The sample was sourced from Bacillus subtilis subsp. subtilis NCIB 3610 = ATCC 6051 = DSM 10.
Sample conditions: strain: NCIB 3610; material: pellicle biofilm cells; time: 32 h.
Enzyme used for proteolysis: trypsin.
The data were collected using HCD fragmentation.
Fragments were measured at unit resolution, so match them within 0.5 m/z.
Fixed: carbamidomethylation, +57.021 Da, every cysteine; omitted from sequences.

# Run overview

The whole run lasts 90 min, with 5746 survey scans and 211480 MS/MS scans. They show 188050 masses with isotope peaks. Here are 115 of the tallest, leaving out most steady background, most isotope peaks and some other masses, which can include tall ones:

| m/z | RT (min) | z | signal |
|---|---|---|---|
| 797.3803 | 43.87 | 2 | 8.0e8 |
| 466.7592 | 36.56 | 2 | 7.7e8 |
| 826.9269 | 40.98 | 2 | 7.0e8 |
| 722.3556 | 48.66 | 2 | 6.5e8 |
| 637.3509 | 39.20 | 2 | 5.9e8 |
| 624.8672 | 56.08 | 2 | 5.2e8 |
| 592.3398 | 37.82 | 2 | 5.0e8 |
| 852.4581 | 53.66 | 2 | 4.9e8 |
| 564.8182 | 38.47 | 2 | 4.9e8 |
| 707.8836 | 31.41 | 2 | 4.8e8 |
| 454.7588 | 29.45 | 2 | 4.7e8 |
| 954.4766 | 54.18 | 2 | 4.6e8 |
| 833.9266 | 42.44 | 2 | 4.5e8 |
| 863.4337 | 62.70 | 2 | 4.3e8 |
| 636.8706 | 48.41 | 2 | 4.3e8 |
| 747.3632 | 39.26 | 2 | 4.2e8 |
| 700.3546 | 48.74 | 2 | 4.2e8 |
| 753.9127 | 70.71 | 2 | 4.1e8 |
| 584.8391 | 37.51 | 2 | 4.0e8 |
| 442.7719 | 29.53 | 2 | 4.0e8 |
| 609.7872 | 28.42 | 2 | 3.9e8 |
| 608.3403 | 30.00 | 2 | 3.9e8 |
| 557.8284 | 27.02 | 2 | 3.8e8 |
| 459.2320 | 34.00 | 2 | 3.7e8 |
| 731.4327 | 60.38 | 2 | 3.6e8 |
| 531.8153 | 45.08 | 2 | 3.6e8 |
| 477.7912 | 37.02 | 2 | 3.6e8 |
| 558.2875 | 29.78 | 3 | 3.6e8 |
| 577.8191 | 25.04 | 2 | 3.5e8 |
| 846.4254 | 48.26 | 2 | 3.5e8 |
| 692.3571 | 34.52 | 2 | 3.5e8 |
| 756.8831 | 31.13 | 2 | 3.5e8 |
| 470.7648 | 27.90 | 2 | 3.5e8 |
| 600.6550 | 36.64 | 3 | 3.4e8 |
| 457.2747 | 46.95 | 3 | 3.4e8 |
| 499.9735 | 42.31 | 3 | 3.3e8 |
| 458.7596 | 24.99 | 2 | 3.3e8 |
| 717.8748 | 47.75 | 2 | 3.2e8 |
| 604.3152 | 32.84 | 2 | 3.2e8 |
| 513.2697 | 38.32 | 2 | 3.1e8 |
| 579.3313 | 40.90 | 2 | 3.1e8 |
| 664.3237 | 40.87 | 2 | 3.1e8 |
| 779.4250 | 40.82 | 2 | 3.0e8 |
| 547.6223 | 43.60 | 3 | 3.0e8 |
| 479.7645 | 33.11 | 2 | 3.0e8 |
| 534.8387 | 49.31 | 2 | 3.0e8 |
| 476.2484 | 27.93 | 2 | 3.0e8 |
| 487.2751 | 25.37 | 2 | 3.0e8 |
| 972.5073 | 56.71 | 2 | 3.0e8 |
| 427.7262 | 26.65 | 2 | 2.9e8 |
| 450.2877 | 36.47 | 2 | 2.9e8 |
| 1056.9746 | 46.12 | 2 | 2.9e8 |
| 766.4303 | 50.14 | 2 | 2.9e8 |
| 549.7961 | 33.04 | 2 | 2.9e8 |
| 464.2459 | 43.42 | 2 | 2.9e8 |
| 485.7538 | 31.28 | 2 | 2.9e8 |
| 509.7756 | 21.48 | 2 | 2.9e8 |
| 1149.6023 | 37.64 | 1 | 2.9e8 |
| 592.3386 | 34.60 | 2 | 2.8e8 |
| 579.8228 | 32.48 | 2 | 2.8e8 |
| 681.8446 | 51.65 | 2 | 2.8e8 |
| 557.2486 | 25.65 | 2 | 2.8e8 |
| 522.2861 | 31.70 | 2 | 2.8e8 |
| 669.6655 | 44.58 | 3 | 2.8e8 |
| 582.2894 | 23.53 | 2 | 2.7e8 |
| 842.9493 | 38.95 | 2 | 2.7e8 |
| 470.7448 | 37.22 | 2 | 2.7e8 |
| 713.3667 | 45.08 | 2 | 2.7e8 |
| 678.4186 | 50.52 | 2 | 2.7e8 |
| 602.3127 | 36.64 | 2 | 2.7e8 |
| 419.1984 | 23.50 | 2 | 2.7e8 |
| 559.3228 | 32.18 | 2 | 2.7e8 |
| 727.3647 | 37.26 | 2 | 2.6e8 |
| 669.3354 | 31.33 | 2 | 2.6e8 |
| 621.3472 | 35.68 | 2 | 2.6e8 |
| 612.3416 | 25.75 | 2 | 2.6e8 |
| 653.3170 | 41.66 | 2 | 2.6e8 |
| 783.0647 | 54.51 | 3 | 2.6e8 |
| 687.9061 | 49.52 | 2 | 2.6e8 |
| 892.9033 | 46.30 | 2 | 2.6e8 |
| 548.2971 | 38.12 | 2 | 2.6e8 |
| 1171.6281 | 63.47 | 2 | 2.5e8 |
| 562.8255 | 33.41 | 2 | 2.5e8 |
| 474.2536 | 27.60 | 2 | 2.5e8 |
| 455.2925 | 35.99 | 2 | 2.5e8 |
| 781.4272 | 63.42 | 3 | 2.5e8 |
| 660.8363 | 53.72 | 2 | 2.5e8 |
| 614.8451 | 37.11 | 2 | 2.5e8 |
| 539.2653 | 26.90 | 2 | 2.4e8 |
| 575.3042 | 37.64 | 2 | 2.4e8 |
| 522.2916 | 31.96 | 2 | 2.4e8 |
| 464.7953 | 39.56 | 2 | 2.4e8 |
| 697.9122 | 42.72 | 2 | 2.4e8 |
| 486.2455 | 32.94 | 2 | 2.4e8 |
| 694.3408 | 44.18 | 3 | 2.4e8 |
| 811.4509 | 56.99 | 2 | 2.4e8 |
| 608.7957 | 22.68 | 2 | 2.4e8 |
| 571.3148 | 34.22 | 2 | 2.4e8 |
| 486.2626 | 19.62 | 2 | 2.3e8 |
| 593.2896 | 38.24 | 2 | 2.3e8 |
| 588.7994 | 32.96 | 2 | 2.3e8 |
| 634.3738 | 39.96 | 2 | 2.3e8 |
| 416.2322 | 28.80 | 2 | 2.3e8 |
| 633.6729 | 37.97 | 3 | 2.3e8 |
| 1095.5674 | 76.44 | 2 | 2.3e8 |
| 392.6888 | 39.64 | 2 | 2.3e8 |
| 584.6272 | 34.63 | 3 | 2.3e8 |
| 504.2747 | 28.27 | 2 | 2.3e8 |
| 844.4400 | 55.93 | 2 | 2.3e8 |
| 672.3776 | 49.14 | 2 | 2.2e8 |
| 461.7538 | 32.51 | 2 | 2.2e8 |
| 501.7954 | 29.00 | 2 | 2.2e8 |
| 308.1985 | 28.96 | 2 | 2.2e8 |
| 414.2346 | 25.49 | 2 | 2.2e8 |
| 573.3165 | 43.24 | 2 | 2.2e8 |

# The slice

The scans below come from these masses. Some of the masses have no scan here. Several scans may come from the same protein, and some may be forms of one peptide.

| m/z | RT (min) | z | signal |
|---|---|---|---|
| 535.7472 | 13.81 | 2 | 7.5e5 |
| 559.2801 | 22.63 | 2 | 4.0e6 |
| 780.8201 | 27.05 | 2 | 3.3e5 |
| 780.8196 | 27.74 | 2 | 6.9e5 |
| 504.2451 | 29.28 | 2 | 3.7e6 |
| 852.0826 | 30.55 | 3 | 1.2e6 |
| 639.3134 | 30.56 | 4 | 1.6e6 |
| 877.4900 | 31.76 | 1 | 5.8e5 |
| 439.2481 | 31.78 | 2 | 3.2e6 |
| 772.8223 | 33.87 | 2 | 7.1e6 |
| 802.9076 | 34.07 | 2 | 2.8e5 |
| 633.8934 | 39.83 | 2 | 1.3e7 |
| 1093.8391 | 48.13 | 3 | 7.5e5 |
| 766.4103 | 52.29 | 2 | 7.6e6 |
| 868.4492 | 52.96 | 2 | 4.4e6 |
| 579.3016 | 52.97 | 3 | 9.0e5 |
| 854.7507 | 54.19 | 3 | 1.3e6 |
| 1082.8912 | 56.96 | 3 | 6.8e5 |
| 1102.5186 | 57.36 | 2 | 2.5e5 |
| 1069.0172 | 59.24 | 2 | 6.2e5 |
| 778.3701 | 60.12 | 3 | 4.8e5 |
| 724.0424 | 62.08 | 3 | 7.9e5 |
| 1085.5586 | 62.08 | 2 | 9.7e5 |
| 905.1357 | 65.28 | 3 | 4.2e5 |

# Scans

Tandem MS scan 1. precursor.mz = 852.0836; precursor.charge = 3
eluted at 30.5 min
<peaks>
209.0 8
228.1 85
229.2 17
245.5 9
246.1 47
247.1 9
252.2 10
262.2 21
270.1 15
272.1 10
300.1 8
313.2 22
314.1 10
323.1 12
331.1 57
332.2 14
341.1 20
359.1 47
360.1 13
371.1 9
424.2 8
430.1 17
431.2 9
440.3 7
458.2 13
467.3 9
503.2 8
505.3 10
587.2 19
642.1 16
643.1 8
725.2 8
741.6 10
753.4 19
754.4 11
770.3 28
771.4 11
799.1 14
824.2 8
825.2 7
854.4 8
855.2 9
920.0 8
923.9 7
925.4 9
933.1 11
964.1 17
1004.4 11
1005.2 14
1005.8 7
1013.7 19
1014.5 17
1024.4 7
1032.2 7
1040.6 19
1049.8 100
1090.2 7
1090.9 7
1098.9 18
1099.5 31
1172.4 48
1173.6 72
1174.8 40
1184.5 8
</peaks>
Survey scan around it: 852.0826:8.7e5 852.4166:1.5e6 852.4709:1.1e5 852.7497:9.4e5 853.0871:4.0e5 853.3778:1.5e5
Possible sequences: {"STGLVATSEINHATPAAYGAHNESR": 0.99}
Peak labels: 228.1 = b3-18, 246.1 = b3, 262.2 = y2, 341.1 = b4-18, 359.1 = b4, 360.1 = b4 13C, 440.3 = b5-18, 458.2 = b5, 467.3 = y8^2, 505.3 = y4, 642.1 = y5, 643.1 = y5 13C, 741.6 = y14^2, 753.4 = y7-17, 754.4 = y7-17 13C, 770.3 = y7, 771.4 = y7 13C, 855.2 = y16^2, 933.1 = y8, 1004.4 = y9, 1013.7 = y19^2, 1098.9 = y21^2, 1172.4 = y11

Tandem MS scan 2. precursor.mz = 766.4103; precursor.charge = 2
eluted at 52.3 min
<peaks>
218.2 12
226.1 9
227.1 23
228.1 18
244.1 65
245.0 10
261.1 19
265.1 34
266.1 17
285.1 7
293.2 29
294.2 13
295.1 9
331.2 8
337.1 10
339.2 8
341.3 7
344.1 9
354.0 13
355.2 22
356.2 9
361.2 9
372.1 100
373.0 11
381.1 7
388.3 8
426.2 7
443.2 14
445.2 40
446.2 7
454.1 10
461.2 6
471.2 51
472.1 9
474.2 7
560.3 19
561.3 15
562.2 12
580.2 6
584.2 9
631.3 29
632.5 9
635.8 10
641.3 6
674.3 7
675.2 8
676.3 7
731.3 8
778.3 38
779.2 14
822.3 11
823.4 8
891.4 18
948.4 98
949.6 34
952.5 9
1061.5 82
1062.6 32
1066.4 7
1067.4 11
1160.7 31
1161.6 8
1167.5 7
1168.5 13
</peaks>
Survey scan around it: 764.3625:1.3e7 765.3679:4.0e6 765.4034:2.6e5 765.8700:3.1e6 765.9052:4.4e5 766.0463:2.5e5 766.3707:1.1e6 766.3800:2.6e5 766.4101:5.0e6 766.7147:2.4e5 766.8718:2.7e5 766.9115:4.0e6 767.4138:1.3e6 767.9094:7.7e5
Possible sequences: {"DQQVLGLFADGGLAK": 0.99}
Peak labels: 218.2 = y2, 226.1 = b2-18, 244.1 = b2, 331.2 = y3, 344.1 = a3, 355.2 = b3-17, 372.1 = b3, 373.0 = b3 13C, 388.3 = y4, 443.2 = a4, 445.2 = y5, 454.1 = b4-17, 471.2 = b4, 472.1 = b4 13C, 560.3 = y6, 584.2 = b5, 631.3 = y7, 641.3 = b6, 778.3 = y8, 779.2 = y8 13C, 891.4 = y9, 948.4 = y10, 949.6 = y10 13C, 1061.5 = y11, 1062.6 = y11 13C, 1160.7 = y12, 1161.6 = y12 13C

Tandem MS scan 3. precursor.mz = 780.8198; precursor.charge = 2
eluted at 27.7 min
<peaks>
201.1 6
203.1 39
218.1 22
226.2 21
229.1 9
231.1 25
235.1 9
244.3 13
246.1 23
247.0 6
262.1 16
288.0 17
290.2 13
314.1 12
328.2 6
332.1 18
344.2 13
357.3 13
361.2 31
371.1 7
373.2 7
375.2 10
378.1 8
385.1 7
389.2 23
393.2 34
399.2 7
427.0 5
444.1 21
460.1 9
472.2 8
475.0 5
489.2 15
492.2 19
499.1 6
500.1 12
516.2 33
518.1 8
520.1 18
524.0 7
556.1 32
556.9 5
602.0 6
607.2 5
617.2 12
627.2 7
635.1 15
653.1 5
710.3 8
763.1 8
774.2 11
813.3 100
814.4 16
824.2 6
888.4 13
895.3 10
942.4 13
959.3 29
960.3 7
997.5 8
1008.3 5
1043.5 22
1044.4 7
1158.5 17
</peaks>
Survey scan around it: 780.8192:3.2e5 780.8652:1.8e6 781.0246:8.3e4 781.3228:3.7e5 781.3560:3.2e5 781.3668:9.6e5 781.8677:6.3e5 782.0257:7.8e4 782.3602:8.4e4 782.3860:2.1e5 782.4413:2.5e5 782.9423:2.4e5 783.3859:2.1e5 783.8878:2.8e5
Possible sequences: {"NMDQIANSYM[Oxidation]DDK": 0.99}
Peak labels: 218.1 = a2, 229.1 = b2-17, 246.1 = b2, 262.1 = y2, 344.2 = b3-17, 361.2 = b3, 472.2 = b4-17, 489.2 = b4, 774.2 = y6, 888.4 = y7, 942.4 = y8-17, 959.3 = y8, 960.3 = y8 13C

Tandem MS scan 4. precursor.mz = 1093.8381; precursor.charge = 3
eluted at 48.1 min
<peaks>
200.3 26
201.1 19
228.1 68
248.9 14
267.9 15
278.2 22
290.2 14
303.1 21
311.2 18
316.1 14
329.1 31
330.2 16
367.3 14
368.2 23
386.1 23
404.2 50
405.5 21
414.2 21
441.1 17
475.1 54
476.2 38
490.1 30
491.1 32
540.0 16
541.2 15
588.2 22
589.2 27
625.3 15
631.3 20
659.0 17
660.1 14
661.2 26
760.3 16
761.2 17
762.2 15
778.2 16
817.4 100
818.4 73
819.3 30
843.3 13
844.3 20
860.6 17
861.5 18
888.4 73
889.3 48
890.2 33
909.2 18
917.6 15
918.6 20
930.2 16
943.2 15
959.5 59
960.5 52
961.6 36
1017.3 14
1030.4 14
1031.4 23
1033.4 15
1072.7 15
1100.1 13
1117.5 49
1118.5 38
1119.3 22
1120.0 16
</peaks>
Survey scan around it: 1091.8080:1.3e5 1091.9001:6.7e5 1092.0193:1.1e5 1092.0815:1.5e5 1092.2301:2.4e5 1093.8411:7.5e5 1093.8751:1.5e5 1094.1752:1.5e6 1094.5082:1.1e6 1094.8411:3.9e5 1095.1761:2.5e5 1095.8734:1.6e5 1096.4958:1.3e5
Possible sequences: {"NLTGMMMTHPDDPDYNITDSAAAGTALATGVK": 0.99}
Peak labels: 228.1 = b2 or y2-18, 303.1 = y3, 329.1 = b3, 386.1 = b4, 404.2 = y4, 475.1 = y5, 588.2 = y6, 760.3 = y8, 761.2 = b7-18, 817.4 = y9, 888.4 = y10, 889.3 = y10 13C, 917.6 = b16^2, 959.5 = y11, 1017.3 = b9, 1030.4 = y12, 1117.5 = y13, 1118.5 = y13 13C

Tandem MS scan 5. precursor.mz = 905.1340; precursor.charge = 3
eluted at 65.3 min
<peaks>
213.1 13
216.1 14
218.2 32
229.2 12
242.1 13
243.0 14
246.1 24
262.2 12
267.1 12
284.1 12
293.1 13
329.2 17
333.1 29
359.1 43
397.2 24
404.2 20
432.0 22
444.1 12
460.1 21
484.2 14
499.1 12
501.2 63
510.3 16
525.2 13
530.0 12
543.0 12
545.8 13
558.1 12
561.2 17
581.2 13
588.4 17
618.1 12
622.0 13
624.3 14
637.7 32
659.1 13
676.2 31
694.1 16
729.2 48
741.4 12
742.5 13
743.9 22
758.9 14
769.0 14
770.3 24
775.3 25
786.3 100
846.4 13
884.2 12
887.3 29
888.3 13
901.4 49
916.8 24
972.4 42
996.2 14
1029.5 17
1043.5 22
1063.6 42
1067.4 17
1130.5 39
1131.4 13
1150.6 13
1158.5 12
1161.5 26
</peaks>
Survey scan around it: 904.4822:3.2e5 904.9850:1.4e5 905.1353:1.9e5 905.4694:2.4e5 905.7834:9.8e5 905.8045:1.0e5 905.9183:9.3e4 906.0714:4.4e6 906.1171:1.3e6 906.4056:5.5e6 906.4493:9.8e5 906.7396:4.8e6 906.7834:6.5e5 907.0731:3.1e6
Possible sequences: {"TNQTLVENSLNTQLSNWFLLYSK": 0.90}
Peak labels: 216.1 = b2, 397.2 = y3, 510.3 = y4, 558.1 = b5, 770.3 = y6, 786.3 = b7, 972.4 = b17^2, 1029.5 = y17^2

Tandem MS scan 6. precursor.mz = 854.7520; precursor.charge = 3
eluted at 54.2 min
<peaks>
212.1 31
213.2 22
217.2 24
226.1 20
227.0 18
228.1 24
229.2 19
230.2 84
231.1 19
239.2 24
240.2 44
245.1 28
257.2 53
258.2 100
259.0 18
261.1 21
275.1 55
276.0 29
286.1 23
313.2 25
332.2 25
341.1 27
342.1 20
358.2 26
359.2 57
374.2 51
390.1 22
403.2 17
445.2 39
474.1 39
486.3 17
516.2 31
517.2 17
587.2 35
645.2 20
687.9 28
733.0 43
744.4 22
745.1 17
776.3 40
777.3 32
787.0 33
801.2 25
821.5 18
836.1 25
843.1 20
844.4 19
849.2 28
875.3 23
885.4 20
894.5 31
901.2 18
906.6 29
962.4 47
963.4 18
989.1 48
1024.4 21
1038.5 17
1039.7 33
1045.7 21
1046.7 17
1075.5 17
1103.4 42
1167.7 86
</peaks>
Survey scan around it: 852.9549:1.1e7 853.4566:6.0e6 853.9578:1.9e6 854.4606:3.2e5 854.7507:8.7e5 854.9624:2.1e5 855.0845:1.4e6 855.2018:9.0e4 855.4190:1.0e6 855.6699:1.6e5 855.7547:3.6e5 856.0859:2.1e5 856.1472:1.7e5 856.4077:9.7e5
Possible sequences: {"TKEDIFQQMDHNLSVMEAAVQK": 0.99}
Peak labels: 230.2 = b2, 275.1 = y2, 341.1 = b3-18, 359.2 = b3, 374.2 = y3, 445.2 = y4, 474.1 = b4, 516.2 = y5, 587.2 = b5, 645.2 = y6, 744.4 = b12^2, 776.3 = y7, 787.0 = y14^2, 844.4 = b14^2 or b7-18, 875.3 = y8, 962.4 = y9, 963.4 = y9 13C, 1024.4 = b17^2, 1075.5 = y10

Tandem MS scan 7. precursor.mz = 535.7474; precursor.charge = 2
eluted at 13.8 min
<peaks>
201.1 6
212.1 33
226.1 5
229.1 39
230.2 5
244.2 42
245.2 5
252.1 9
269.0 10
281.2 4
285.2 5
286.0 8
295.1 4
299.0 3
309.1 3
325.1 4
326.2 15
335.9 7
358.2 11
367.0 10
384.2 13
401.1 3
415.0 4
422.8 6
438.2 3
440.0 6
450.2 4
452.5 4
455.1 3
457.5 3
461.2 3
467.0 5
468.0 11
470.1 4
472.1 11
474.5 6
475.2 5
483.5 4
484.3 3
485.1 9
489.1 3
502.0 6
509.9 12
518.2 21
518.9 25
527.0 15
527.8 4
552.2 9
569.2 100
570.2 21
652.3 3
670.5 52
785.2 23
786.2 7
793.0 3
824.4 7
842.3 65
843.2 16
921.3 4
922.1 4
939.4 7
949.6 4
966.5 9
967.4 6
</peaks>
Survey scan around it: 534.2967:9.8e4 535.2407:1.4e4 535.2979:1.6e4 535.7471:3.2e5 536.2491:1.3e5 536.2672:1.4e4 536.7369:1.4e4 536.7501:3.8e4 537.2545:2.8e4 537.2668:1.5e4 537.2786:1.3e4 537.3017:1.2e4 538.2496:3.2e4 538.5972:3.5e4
Possible sequences: {"NNGDTPNNPK": 0.99}
Peak labels: 201.1 = a2, 212.1 = b2-17, 226.1 = y2-18, 229.1 = b2, 244.2 = y2, 269.0 = b3-17, 286.0 = b3, 358.2 = y3, 384.2 = y7-18^2 or b4-17, 401.1 = b4, 455.1 = y4-17, 472.1 = y4, 485.1 = b5-17, 502.0 = b5, 527.0 = precursor-18^2, 552.2 = y5-17, 569.2 = y5, 570.2 = y5 13C, 652.3 = y6-18, 670.5 = y6, 785.2 = y7, 786.2 = y7 13C, 824.4 = y8-18, 842.3 = y8, 843.2 = y8 13C, 939.4 = y9-17

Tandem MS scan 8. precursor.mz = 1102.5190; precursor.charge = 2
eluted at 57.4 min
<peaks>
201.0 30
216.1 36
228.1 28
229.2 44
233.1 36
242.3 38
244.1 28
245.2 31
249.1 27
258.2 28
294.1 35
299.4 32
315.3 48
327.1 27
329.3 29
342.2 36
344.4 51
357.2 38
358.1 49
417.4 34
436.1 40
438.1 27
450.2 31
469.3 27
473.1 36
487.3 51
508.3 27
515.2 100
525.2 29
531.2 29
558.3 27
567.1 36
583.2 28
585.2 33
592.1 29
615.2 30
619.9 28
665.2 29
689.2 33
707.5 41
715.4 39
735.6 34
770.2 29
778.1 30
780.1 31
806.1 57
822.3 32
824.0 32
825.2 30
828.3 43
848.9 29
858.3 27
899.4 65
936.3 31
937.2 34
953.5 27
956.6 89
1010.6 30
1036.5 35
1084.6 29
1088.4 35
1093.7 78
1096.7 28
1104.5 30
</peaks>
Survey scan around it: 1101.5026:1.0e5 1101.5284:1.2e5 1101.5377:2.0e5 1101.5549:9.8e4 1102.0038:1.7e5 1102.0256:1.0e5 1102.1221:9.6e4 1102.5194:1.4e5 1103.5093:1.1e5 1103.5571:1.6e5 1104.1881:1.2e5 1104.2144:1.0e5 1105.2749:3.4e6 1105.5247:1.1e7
Possible sequences: no confident match

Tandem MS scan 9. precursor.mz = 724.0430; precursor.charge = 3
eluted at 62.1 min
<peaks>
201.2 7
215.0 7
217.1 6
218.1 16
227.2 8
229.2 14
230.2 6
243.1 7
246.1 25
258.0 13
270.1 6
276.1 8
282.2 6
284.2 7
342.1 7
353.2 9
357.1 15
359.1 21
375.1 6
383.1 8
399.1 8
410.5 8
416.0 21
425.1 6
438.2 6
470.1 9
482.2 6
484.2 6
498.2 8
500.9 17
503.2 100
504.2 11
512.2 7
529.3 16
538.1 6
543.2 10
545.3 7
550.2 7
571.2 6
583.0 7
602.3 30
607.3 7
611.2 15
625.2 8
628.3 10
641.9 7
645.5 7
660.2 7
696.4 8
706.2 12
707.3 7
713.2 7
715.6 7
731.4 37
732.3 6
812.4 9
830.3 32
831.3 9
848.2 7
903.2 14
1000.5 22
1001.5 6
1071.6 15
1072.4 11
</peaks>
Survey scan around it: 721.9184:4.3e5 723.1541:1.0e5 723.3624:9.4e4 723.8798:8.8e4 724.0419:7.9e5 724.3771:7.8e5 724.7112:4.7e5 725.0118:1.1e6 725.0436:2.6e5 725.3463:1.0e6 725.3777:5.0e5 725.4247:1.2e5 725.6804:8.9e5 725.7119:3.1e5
Possible sequences: {"NMLGLVCDPVAGLVEVPCVK": 0.99}
Peak labels: 218.1 = a2, 229.2 = y2-17, 246.1 = y2, 342.1 = b3-17, 359.1 = b3, 399.1 = b4-17, 500.9 = y9^2 or b9^2, 503.2 = y4, 504.2 = y4 13C, 512.2 = b5-17, 529.3 = b5, 550.2 = b10^2, 602.3 = y5, 611.2 = b6-17, 628.3 = b6, 713.2 = y6-18, 731.4 = y6, 732.3 = y6 13C, 812.4 = y7-18 or y15-18^2, 830.3 = y7, 831.3 = y7 13C, 903.2 = b8, 1000.5 = y9, 1001.5 = y9 13C, 1071.6 = y10, 1072.4 = y10 13C

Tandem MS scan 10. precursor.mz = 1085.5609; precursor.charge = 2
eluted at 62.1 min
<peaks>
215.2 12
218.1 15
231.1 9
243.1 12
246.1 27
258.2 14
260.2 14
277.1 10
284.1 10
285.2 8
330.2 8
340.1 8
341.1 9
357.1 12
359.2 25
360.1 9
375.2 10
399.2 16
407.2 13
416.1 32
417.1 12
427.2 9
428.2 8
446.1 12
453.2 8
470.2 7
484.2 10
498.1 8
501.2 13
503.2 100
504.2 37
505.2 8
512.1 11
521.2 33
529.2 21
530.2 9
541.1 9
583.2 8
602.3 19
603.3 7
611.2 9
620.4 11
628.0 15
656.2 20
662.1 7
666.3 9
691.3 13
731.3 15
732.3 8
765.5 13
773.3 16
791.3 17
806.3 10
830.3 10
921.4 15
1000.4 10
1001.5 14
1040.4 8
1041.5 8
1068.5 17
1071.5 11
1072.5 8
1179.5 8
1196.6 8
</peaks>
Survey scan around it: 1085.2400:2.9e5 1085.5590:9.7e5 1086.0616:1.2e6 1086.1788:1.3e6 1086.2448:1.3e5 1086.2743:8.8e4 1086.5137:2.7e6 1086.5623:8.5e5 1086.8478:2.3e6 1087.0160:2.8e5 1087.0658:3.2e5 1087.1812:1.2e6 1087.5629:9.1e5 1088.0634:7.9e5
The same neutral mass as scan 9, at another charge and at about the same time. The peaks in common include that scan's b3, b5, y2, y4, y5, y6, y7 and y10.
Possible sequences: {"NMLGLVCDPVAGLVEVPCVK": 0.99}
Peak labels: 218.1 = a2, 246.1 = y2, 341.1 = b3-18, 359.2 = b3, 399.2 = b4-17, 416.1 = b4, 417.1 = b4 13C, 501.2 = a5, 503.2 = y4, 504.2 = y4 13C, 512.1 = b5-17, 529.2 = b5, 530.2 = b5 13C, 602.3 = y5, 603.3 = y5 13C, 611.2 = b6-17, 731.3 = y6, 732.3 = y6 13C, 830.3 = y7, 1000.4 = y9 or b9, 1071.5 = y10, 1072.5 = y10 13C

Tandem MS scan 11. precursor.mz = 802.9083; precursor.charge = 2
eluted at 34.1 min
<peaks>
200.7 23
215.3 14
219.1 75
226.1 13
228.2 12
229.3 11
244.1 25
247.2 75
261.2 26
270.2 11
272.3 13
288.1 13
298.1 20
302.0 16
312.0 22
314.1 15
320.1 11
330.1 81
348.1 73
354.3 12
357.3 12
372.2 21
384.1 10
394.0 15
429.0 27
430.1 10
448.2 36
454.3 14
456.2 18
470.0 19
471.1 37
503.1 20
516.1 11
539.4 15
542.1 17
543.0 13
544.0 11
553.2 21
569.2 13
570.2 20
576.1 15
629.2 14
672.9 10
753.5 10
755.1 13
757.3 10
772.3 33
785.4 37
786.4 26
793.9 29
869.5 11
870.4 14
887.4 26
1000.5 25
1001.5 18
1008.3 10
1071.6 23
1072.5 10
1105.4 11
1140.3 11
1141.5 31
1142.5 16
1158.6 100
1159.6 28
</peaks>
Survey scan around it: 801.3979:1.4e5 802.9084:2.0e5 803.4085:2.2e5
Possible sequences: {"DMTVSAIDRLNQNK": 0.99}
Peak labels: 219.1 = a2, 244.1 = y2-17, 247.2 = b2, 261.2 = y2, 320.1 = a3, 330.1 = b3-18, 348.1 = b3, 372.2 = y3-17, 429.0 = b4-18, 430.1 = b4-18 13C, 503.1 = y4, 516.1 = b5-18, 772.3 = y6, 793.9 = precursor-18^2, 870.4 = y7-17, 887.4 = y7, 1000.5 = y8, 1001.5 = y8 13C, 1071.6 = y9, 1072.5 = y9 13C, 1158.6 = y10, 1159.6 = y10 13C

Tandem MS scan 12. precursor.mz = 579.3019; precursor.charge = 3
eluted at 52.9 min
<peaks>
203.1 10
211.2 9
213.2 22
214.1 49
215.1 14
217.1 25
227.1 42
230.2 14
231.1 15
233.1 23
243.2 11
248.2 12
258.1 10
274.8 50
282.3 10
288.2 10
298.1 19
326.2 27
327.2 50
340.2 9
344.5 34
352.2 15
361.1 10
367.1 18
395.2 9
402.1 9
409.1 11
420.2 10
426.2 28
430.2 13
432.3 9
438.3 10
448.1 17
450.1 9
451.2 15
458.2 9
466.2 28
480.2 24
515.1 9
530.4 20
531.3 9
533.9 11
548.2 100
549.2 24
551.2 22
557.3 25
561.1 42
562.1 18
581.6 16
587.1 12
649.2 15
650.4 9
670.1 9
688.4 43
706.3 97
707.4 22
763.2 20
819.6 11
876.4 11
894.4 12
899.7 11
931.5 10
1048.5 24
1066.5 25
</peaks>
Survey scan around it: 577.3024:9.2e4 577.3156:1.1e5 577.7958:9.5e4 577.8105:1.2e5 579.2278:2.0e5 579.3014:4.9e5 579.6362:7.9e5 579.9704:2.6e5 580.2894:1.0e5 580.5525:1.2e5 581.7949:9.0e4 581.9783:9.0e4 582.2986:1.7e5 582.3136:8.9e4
Possible sequences: {"NVIVMIGDGMGTPYIR": 0.99}
Peak labels: 214.1 = b2, 274.8 = y4^2, 288.2 = y2, 327.2 = b3, 426.2 = b4, 451.2 = y3, 533.9 = y10^2, 548.2 = y4, 549.2 = y4 13C, 557.3 = b5, 649.2 = y5, 706.3 = y6, 707.4 = y6 13C, 894.4 = y8, 1066.5 = y10

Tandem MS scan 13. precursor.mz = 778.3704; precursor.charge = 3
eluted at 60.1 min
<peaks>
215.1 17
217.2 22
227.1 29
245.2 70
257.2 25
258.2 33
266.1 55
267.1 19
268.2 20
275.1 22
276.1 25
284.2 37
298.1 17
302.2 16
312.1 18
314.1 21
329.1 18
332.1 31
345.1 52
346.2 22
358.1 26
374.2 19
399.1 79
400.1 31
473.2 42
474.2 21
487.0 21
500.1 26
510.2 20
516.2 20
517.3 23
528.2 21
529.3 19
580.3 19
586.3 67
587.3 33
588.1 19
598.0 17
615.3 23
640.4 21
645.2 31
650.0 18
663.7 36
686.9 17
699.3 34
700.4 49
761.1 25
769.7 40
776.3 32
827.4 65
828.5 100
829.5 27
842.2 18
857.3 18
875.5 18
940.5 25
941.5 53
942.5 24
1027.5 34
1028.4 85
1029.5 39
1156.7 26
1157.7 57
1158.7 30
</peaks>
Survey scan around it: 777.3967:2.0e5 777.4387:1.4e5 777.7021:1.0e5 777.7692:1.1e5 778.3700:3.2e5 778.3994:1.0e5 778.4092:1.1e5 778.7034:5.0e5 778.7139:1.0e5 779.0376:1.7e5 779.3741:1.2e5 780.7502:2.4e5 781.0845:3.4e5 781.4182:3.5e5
Compared with scan 6, this peptide measures about 229.14 Da lighter. Shared peaks include that scan's y2, y3, y5, y6, y7 and y8. Shifted by that mass: scan 6's b5 to 358.1 (b3 here).
Possible sequences: {"EDIFQQMDHNLSVMEAAVQK": 0.99}
Peak labels: 257.2 = y2-18, 275.1 = y2, 358.1 = b3, 374.2 = y3, 516.2 = y5, 615.3 = b5-18, 645.2 = y6, 663.7 = y12^2, 761.1 = b6, 776.3 = y7, 857.3 = y8-18, 875.5 = y8

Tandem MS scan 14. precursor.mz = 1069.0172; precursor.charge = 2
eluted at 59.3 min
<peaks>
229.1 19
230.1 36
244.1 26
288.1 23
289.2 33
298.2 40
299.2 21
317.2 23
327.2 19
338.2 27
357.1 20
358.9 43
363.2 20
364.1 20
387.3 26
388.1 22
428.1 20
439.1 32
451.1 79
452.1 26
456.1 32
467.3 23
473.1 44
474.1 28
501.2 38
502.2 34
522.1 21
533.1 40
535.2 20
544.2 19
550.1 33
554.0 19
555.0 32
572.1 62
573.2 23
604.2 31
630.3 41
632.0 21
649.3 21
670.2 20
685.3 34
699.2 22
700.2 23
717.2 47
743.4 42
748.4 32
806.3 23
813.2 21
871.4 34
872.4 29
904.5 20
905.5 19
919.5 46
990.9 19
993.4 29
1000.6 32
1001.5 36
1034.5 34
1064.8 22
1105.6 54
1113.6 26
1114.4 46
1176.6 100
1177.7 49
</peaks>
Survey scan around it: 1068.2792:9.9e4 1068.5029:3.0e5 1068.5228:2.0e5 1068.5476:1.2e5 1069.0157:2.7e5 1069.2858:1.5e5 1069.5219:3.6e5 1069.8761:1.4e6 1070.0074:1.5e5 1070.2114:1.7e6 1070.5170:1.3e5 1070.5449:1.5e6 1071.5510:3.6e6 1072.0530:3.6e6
Possible sequences: {"NAMGASNAMIAADMALAGITSR": 0.90}
Peak labels: 244.1 = y2-18, 289.2 = a3, 317.2 = b3, 357.1 = b4-17, 363.2 = y3, 428.1 = b5-17, 699.2 = b8-18, 700.2 = b8-17, 717.2 = b8, 919.5 = y9, 1034.5 = y10, 1105.6 = y11, 1176.6 = y12, 1177.7 = y12 13C

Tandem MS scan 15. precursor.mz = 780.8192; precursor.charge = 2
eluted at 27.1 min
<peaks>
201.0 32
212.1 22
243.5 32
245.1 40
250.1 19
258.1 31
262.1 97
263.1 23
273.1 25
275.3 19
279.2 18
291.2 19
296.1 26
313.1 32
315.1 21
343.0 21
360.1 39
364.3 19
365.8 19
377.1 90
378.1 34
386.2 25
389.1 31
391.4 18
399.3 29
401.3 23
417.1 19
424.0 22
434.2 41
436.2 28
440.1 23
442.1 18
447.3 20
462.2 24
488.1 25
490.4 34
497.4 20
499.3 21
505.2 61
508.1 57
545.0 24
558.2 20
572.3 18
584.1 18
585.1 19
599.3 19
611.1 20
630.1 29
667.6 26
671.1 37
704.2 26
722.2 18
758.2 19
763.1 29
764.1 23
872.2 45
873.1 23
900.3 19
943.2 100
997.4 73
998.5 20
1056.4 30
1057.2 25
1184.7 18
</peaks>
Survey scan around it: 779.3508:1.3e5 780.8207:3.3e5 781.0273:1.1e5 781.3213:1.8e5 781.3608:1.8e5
Possible sequences: {"NM[Oxidation]DQIANSYMDDK": 0.99}
Peak labels: 245.1 = b2-17 or y2-17, 262.1 = y2 or b2, 360.1 = b3-17 or y3-17, 377.1 = y3 or b3, 488.1 = b4-17, 505.2 = b4, 508.1 = y4, 671.1 = y5, 758.2 = y6, 872.2 = y7, 873.1 = y7 13C, 943.2 = y8, 1056.4 = y9, 1184.7 = y10 or b10

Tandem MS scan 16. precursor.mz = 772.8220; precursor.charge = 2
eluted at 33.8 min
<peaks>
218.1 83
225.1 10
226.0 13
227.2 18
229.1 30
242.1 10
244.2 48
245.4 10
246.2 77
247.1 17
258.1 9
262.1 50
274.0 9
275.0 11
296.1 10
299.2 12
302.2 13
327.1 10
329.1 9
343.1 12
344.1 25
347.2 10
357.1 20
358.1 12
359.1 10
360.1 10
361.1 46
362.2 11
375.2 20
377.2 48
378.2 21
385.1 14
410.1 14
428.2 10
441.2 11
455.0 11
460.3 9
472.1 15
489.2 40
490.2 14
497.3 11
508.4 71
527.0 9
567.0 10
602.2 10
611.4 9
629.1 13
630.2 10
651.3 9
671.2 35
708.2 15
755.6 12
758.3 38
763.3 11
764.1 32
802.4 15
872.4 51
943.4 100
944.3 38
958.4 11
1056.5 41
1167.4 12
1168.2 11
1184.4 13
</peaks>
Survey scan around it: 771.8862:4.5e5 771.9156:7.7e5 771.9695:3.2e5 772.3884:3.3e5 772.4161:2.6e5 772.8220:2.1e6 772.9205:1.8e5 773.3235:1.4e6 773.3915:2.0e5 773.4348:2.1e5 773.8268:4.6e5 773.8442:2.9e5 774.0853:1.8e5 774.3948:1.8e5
Relative to scan 15, the neutral mass is about 15.99 Da lighter. Shared peaks include that scan's y4, y5, y6, y7, y8 and y9. Shifted by that mass: scan 15's b4 to 489.2.
Possible sequences: {"NMDQIANSYMDDK": 0.99}
Peak labels: 218.1 = a2, 229.1 = b2-17, 244.2 = y2-18, 246.2 = b2, 262.1 = y2, 343.1 = b3-18, 344.1 = b3-17, 361.1 = b3, 362.2 = b3 13C, 377.2 = y3, 489.2 = b4, 508.4 = y4, 602.2 = b5, 671.2 = y5, 758.3 = y6, 764.1 = precursor-18^2, 872.4 = y7, 943.4 = y8, 944.3 = y8 13C, 1056.5 = y9, 1184.4 = y10

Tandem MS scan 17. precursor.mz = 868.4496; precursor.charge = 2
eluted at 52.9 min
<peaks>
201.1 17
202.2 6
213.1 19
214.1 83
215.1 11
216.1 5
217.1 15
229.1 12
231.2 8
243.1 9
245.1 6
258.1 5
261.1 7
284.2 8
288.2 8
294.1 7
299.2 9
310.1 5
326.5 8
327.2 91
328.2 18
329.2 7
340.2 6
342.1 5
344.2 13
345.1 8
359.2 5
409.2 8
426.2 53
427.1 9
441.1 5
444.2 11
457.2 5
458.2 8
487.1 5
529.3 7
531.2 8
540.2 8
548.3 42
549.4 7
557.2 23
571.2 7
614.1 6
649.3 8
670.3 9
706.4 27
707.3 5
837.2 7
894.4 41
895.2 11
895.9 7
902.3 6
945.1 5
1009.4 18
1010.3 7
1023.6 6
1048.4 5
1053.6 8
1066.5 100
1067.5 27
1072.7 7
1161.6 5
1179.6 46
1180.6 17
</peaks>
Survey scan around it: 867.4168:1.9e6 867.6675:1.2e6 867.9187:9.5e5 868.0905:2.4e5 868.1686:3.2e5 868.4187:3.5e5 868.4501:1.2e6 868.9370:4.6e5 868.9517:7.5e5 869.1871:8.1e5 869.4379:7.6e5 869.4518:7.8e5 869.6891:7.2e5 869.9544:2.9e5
Same neutral mass as scan 12, in a different charge state and at about the same time. Shared peaks include scan 12's b4, b5, y2, y4, y5, y6, y8 and y10.
Possible sequences: {"NVIVMIGDGMGTPYIR": 0.99}
Peak labels: 214.1 = b2, 288.2 = y2, 299.2 = a3, 310.1 = b3-17, 327.2 = b3, 409.2 = b4-17, 426.2 = b4, 427.1 = b4 13C, 529.3 = a5, 531.2 = y4-17, 540.2 = b5-17, 548.3 = y4, 549.4 = y4 13C, 557.2 = b5, 649.3 = y5, 670.3 = b6, 706.4 = y6, 707.3 = y6 13C, 894.4 = y8, 895.2 = y8 13C, 1009.4 = y9, 1010.3 = y9 13C, 1048.4 = y10-18, 1066.5 = y10, 1067.5 = y10 13C, 1161.6 = y11-18, 1179.6 = y11, 1180.6 = y11 13C

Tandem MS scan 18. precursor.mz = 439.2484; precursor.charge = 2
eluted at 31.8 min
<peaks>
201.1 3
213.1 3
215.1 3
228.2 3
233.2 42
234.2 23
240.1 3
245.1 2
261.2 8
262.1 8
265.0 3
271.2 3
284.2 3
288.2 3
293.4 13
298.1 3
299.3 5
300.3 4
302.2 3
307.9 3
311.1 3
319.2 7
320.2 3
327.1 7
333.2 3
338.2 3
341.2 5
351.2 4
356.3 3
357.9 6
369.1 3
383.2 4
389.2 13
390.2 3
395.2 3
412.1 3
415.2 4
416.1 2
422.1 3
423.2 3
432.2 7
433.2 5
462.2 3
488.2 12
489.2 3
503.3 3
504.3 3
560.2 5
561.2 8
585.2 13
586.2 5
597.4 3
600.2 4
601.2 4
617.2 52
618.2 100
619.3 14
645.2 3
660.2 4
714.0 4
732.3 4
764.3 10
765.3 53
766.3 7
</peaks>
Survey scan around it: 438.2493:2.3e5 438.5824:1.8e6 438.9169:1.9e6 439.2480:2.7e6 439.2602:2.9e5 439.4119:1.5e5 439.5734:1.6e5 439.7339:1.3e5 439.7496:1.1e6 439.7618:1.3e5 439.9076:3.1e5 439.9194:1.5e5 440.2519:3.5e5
Possible sequences: {"IFGGALGSR": 0.99}
Peak labels: 233.2 = a2, 245.1 = y2-17, 261.2 = b2, 262.1 = y2, 319.2 = y3, 415.2 = y4-17, 432.2 = y4, 503.3 = y5, 600.2 = y7-17, 617.2 = y7, 764.3 = y8

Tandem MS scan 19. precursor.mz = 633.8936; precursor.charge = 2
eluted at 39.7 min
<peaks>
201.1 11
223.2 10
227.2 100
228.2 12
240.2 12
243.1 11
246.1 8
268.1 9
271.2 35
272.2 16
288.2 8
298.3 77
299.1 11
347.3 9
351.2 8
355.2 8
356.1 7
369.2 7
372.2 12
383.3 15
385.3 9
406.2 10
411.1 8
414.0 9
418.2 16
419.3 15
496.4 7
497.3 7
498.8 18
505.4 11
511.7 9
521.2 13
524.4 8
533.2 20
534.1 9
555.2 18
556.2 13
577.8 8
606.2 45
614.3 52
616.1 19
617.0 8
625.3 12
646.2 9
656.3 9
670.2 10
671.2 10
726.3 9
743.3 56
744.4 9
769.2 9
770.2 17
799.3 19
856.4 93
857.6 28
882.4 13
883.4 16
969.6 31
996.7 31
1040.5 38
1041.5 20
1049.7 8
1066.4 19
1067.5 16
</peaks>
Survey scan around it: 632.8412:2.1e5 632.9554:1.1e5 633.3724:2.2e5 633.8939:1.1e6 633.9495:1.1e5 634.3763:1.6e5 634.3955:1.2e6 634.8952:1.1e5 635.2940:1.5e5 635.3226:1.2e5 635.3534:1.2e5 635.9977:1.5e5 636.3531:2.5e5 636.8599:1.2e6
Possible sequences: {"LLAIGGQPVATVK": 0.99}
Peak labels: 227.2 = b2, 246.1 = y2, 298.3 = b3, 347.3 = y3, 383.3 = a4, 411.1 = b4, 418.2 = y4, 614.3 = y6, 799.3 = y8, 856.4 = y9, 857.6 = y9 13C, 969.6 = y10, 1040.5 = y11, 1041.5 = y11 13C

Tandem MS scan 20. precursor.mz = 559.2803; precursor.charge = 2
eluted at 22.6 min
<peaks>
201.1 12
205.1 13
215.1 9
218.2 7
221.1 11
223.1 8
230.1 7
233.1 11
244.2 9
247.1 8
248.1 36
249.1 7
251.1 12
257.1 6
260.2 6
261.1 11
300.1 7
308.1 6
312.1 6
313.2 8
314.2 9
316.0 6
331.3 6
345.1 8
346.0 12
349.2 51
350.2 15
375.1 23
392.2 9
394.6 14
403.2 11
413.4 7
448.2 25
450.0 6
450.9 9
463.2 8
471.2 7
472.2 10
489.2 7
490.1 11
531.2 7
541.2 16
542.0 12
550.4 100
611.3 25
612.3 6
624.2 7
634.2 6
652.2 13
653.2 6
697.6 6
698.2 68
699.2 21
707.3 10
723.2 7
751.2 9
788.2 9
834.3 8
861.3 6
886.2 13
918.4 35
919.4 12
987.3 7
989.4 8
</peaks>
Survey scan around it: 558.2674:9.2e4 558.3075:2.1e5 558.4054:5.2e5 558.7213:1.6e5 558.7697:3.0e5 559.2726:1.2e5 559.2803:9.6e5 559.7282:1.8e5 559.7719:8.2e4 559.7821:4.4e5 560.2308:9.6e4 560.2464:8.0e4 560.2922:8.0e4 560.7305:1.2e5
Possible sequences: {"QAGYSYVTTK": 0.99}
Peak labels: 230.1 = y2-18, 248.1 = y2, 257.1 = b3, 349.2 = y3, 350.2 = y3 13C, 392.2 = a4, 403.2 = b4-17, 448.2 = y4, 489.2 = b5-18, 490.1 = b5-17, 550.4 = precursor-18^2, 611.3 = y5, 612.3 = y5 13C, 652.2 = b6-18, 698.2 = y6, 699.2 = y6 13C, 861.3 = y7, 918.4 = y8, 919.4 = y8 13C, 989.4 = y9

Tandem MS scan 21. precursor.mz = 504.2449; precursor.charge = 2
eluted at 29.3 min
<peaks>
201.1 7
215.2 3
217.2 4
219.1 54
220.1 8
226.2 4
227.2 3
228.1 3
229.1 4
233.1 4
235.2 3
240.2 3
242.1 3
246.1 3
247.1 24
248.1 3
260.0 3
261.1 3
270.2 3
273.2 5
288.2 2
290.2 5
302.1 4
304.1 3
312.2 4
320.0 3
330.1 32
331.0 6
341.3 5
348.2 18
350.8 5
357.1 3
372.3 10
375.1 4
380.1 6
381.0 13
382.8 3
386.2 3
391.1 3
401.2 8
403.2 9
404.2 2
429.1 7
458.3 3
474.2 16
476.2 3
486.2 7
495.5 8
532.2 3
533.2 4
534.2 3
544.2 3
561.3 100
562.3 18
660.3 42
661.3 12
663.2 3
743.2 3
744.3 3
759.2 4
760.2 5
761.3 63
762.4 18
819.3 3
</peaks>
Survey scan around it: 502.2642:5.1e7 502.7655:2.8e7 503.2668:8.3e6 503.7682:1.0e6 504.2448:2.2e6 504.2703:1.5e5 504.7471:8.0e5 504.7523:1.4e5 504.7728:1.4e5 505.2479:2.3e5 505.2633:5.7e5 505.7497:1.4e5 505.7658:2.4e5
Against scan 11, this peptide measures about 597.33 Da lighter. Shared peaks include scan 11's b2 and b3. Moved by the same mass: that scan's y7 to 290.2 (y2 here), y8 to 403.2 (y3 here), y9 to 474.2 (y4 here), y10 to 561.3 (y5 here).
Possible sequences: {"DMTVSAIDR": 0.99}
Peak labels: 219.1 = a2, 247.1 = b2, 290.2 = y2, 320.0 = a3, 330.1 = b3-18, 348.2 = b3, 372.3 = y7-18^2, 381.0 = y7^2, 386.2 = y3-17, 403.2 = y3, 404.2 = y3 13C, 429.1 = b4-18, 474.2 = y4, 561.3 = y5, 562.3 = y5 13C, 660.3 = y6, 661.3 = y6 13C, 761.3 = y7, 762.4 = y7 13C

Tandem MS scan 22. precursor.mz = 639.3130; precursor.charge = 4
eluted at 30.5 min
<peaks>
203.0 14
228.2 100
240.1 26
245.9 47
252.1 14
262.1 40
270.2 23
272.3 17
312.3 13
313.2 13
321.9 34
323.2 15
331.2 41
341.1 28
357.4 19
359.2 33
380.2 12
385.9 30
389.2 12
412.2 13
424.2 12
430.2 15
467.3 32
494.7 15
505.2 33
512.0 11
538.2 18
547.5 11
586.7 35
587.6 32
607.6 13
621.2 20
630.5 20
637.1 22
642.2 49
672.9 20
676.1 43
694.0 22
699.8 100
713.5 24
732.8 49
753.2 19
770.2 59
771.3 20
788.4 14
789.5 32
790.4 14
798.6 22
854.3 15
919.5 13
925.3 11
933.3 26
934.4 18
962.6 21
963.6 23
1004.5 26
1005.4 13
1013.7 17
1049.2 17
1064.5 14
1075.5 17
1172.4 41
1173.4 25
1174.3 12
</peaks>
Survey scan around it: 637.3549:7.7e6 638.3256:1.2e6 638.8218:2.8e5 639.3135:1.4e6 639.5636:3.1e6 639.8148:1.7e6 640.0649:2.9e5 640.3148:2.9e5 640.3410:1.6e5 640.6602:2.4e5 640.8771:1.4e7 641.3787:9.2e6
The same neutral mass as scan 1, at another charge and at about the same time. The peaks in common include scan 1's y4, y5, y7, y8, y8^2, y9, y11 and y19^2.
Possible sequences: {"STGLVATSEINHATPAAYGAHNESR": 0.99}
Peak labels: 245.9 = b3, 262.1 = y2, 321.9 = y5^2, 341.1 = b4-18, 359.2 = b4, 385.9 = y7^2, 430.2 = a5, 467.3 = y8^2, 494.7 = y14^3, 505.2 = y4, 538.2 = y10^2, 586.7 = y11^2, 637.1 = y12^2, 642.2 = y5, 672.9 = y13^2, 676.1 = y19^3, 699.8 = y20^3, 753.2 = y7-17, 770.2 = y7, 771.3 = y7 13C, 789.5 = y23^3 or y15-18^2, 798.6 = y15^2, 919.5 = y17^2, 933.3 = y8, 934.4 = y8 13C, 1004.5 = y9, 1005.4 = y9 13C, 1013.7 = y19^2, 1049.2 = y20^2, 1075.5 = y10, 1172.4 = y11, 1173.4 = y11 13C

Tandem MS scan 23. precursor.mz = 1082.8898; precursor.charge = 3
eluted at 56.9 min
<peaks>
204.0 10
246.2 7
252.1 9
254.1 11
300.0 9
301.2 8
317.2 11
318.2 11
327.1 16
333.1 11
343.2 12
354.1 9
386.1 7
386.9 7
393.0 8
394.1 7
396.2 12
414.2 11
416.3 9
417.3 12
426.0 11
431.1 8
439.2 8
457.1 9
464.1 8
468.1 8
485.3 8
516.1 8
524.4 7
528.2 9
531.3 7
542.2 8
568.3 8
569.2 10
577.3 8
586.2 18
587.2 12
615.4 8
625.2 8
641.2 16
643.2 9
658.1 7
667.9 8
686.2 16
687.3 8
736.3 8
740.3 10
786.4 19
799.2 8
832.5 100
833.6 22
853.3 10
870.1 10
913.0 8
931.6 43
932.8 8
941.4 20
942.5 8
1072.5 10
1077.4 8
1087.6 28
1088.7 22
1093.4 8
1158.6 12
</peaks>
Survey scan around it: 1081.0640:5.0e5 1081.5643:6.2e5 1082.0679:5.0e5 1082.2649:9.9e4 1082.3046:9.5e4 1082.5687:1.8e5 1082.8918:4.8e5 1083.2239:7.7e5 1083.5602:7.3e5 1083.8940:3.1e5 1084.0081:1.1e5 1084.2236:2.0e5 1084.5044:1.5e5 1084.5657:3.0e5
Possible sequences: {"AVATNEVNAAMGTICATPTAGSAGVVPGTLFAVK": 0.99}
Peak labels: 246.2 = y2, 317.2 = y3, 343.2 = b4, 439.2 = b5-18, 457.1 = b5, 464.1 = y4, 568.3 = b6-18, 569.2 = b6-17, 577.3 = y5, 586.2 = b6, 786.4 = y17^2, 799.2 = b8, 832.5 = y8, 833.6 = y8 13C, 853.3 = b9-17, 931.6 = y9, 941.4 = b10, 942.5 = b10 13C, 1072.5 = b11, 1087.6 = y11, 1088.7 = y11 13C, 1158.6 = y12 or b25^2

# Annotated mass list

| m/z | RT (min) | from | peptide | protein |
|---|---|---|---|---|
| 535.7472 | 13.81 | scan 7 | NNGDTPNNPK | phoA |
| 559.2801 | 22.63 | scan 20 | QAGYSYVTTK | phoA |
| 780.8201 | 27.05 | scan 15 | NM[Oxidation]DQIANSYMDDK | phoA |
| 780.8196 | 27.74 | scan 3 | NMDQIANSYM[Oxidation]DDK | phoA |
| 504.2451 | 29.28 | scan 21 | DMTVSAIDR | phoA |
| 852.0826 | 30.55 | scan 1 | STGLVATSEINHATPAAYGAHNESR | phoA |
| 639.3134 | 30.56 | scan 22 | STGLVATSEINHATPAAYGAHNESR | phoA |
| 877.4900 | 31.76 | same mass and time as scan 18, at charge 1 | IFGGALGSR | sdaAA |
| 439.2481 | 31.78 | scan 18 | IFGGALGSR | sdaAA |
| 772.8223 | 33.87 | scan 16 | NMDQIANSYMDDK | phoA |
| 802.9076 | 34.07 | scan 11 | DMTVSAIDRLNQNK | phoA |
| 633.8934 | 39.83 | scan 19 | LLAIGGQPVATVK | mrgA |
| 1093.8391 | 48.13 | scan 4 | NLTGMMMTHPDDPDYNITDSAAAGTALATGVK | phoA |
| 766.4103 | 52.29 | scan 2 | DQQVLGLFADGGLAK | phoA |
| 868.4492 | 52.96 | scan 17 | NVIVMIGDGMGTPYIR | phoA |
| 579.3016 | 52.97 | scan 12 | NVIVMIGDGMGTPYIR | phoA |
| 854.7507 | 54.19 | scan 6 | TKEDIFQQMDHNLSVMEAAVQK | sdaAA |
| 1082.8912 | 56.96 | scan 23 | AVATNEVNAAMGTICATPTAGSAGVVPGTLFAVK | sdaAA |
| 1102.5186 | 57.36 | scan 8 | unlabelled | - |
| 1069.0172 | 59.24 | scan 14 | NAMGASNAMIAADMALAGITSR | sdaAA |
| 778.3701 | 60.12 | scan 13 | EDIFQQMDHNLSVMEAAVQK | sdaAA |
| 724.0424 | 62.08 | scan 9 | NMLGLVCDPVAGLVEVPCVK | sdaAA |
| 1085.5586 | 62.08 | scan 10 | NMLGLVCDPVAGLVEVPCVK | sdaAA |
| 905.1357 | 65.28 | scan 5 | TNQTLVENSLNTQLSNWFLLYSK | mrgA |

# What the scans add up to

- Scans 1, 2, 3, 4, 7, 11, 12, 15, 16, 17, 20, 21 and 22: 9 peptides of Alkaline phosphatase 4 (phoA, P19406). These scans cover residues 51-66, 73-82, 89-120, 148-172, 174-186, 217-226, 234-248 and 261-274 of its 461 residues.
- Scans 5 and 19: 2 peptides of Metalloregulation DNA-binding stress protein (mrgA, P37960). These scans cover residues 8-30 and 68-80 of its 153 residues.
- Scans 6, 9, 10, 13, 14, 18 and 23: 6 peptides of Probable L-serine dehydratase, alpha chain (sdaAA, O34607). These scans cover residues 34-55, 96-129, 202-221, 223-244 and 286-294 of its 300 residues.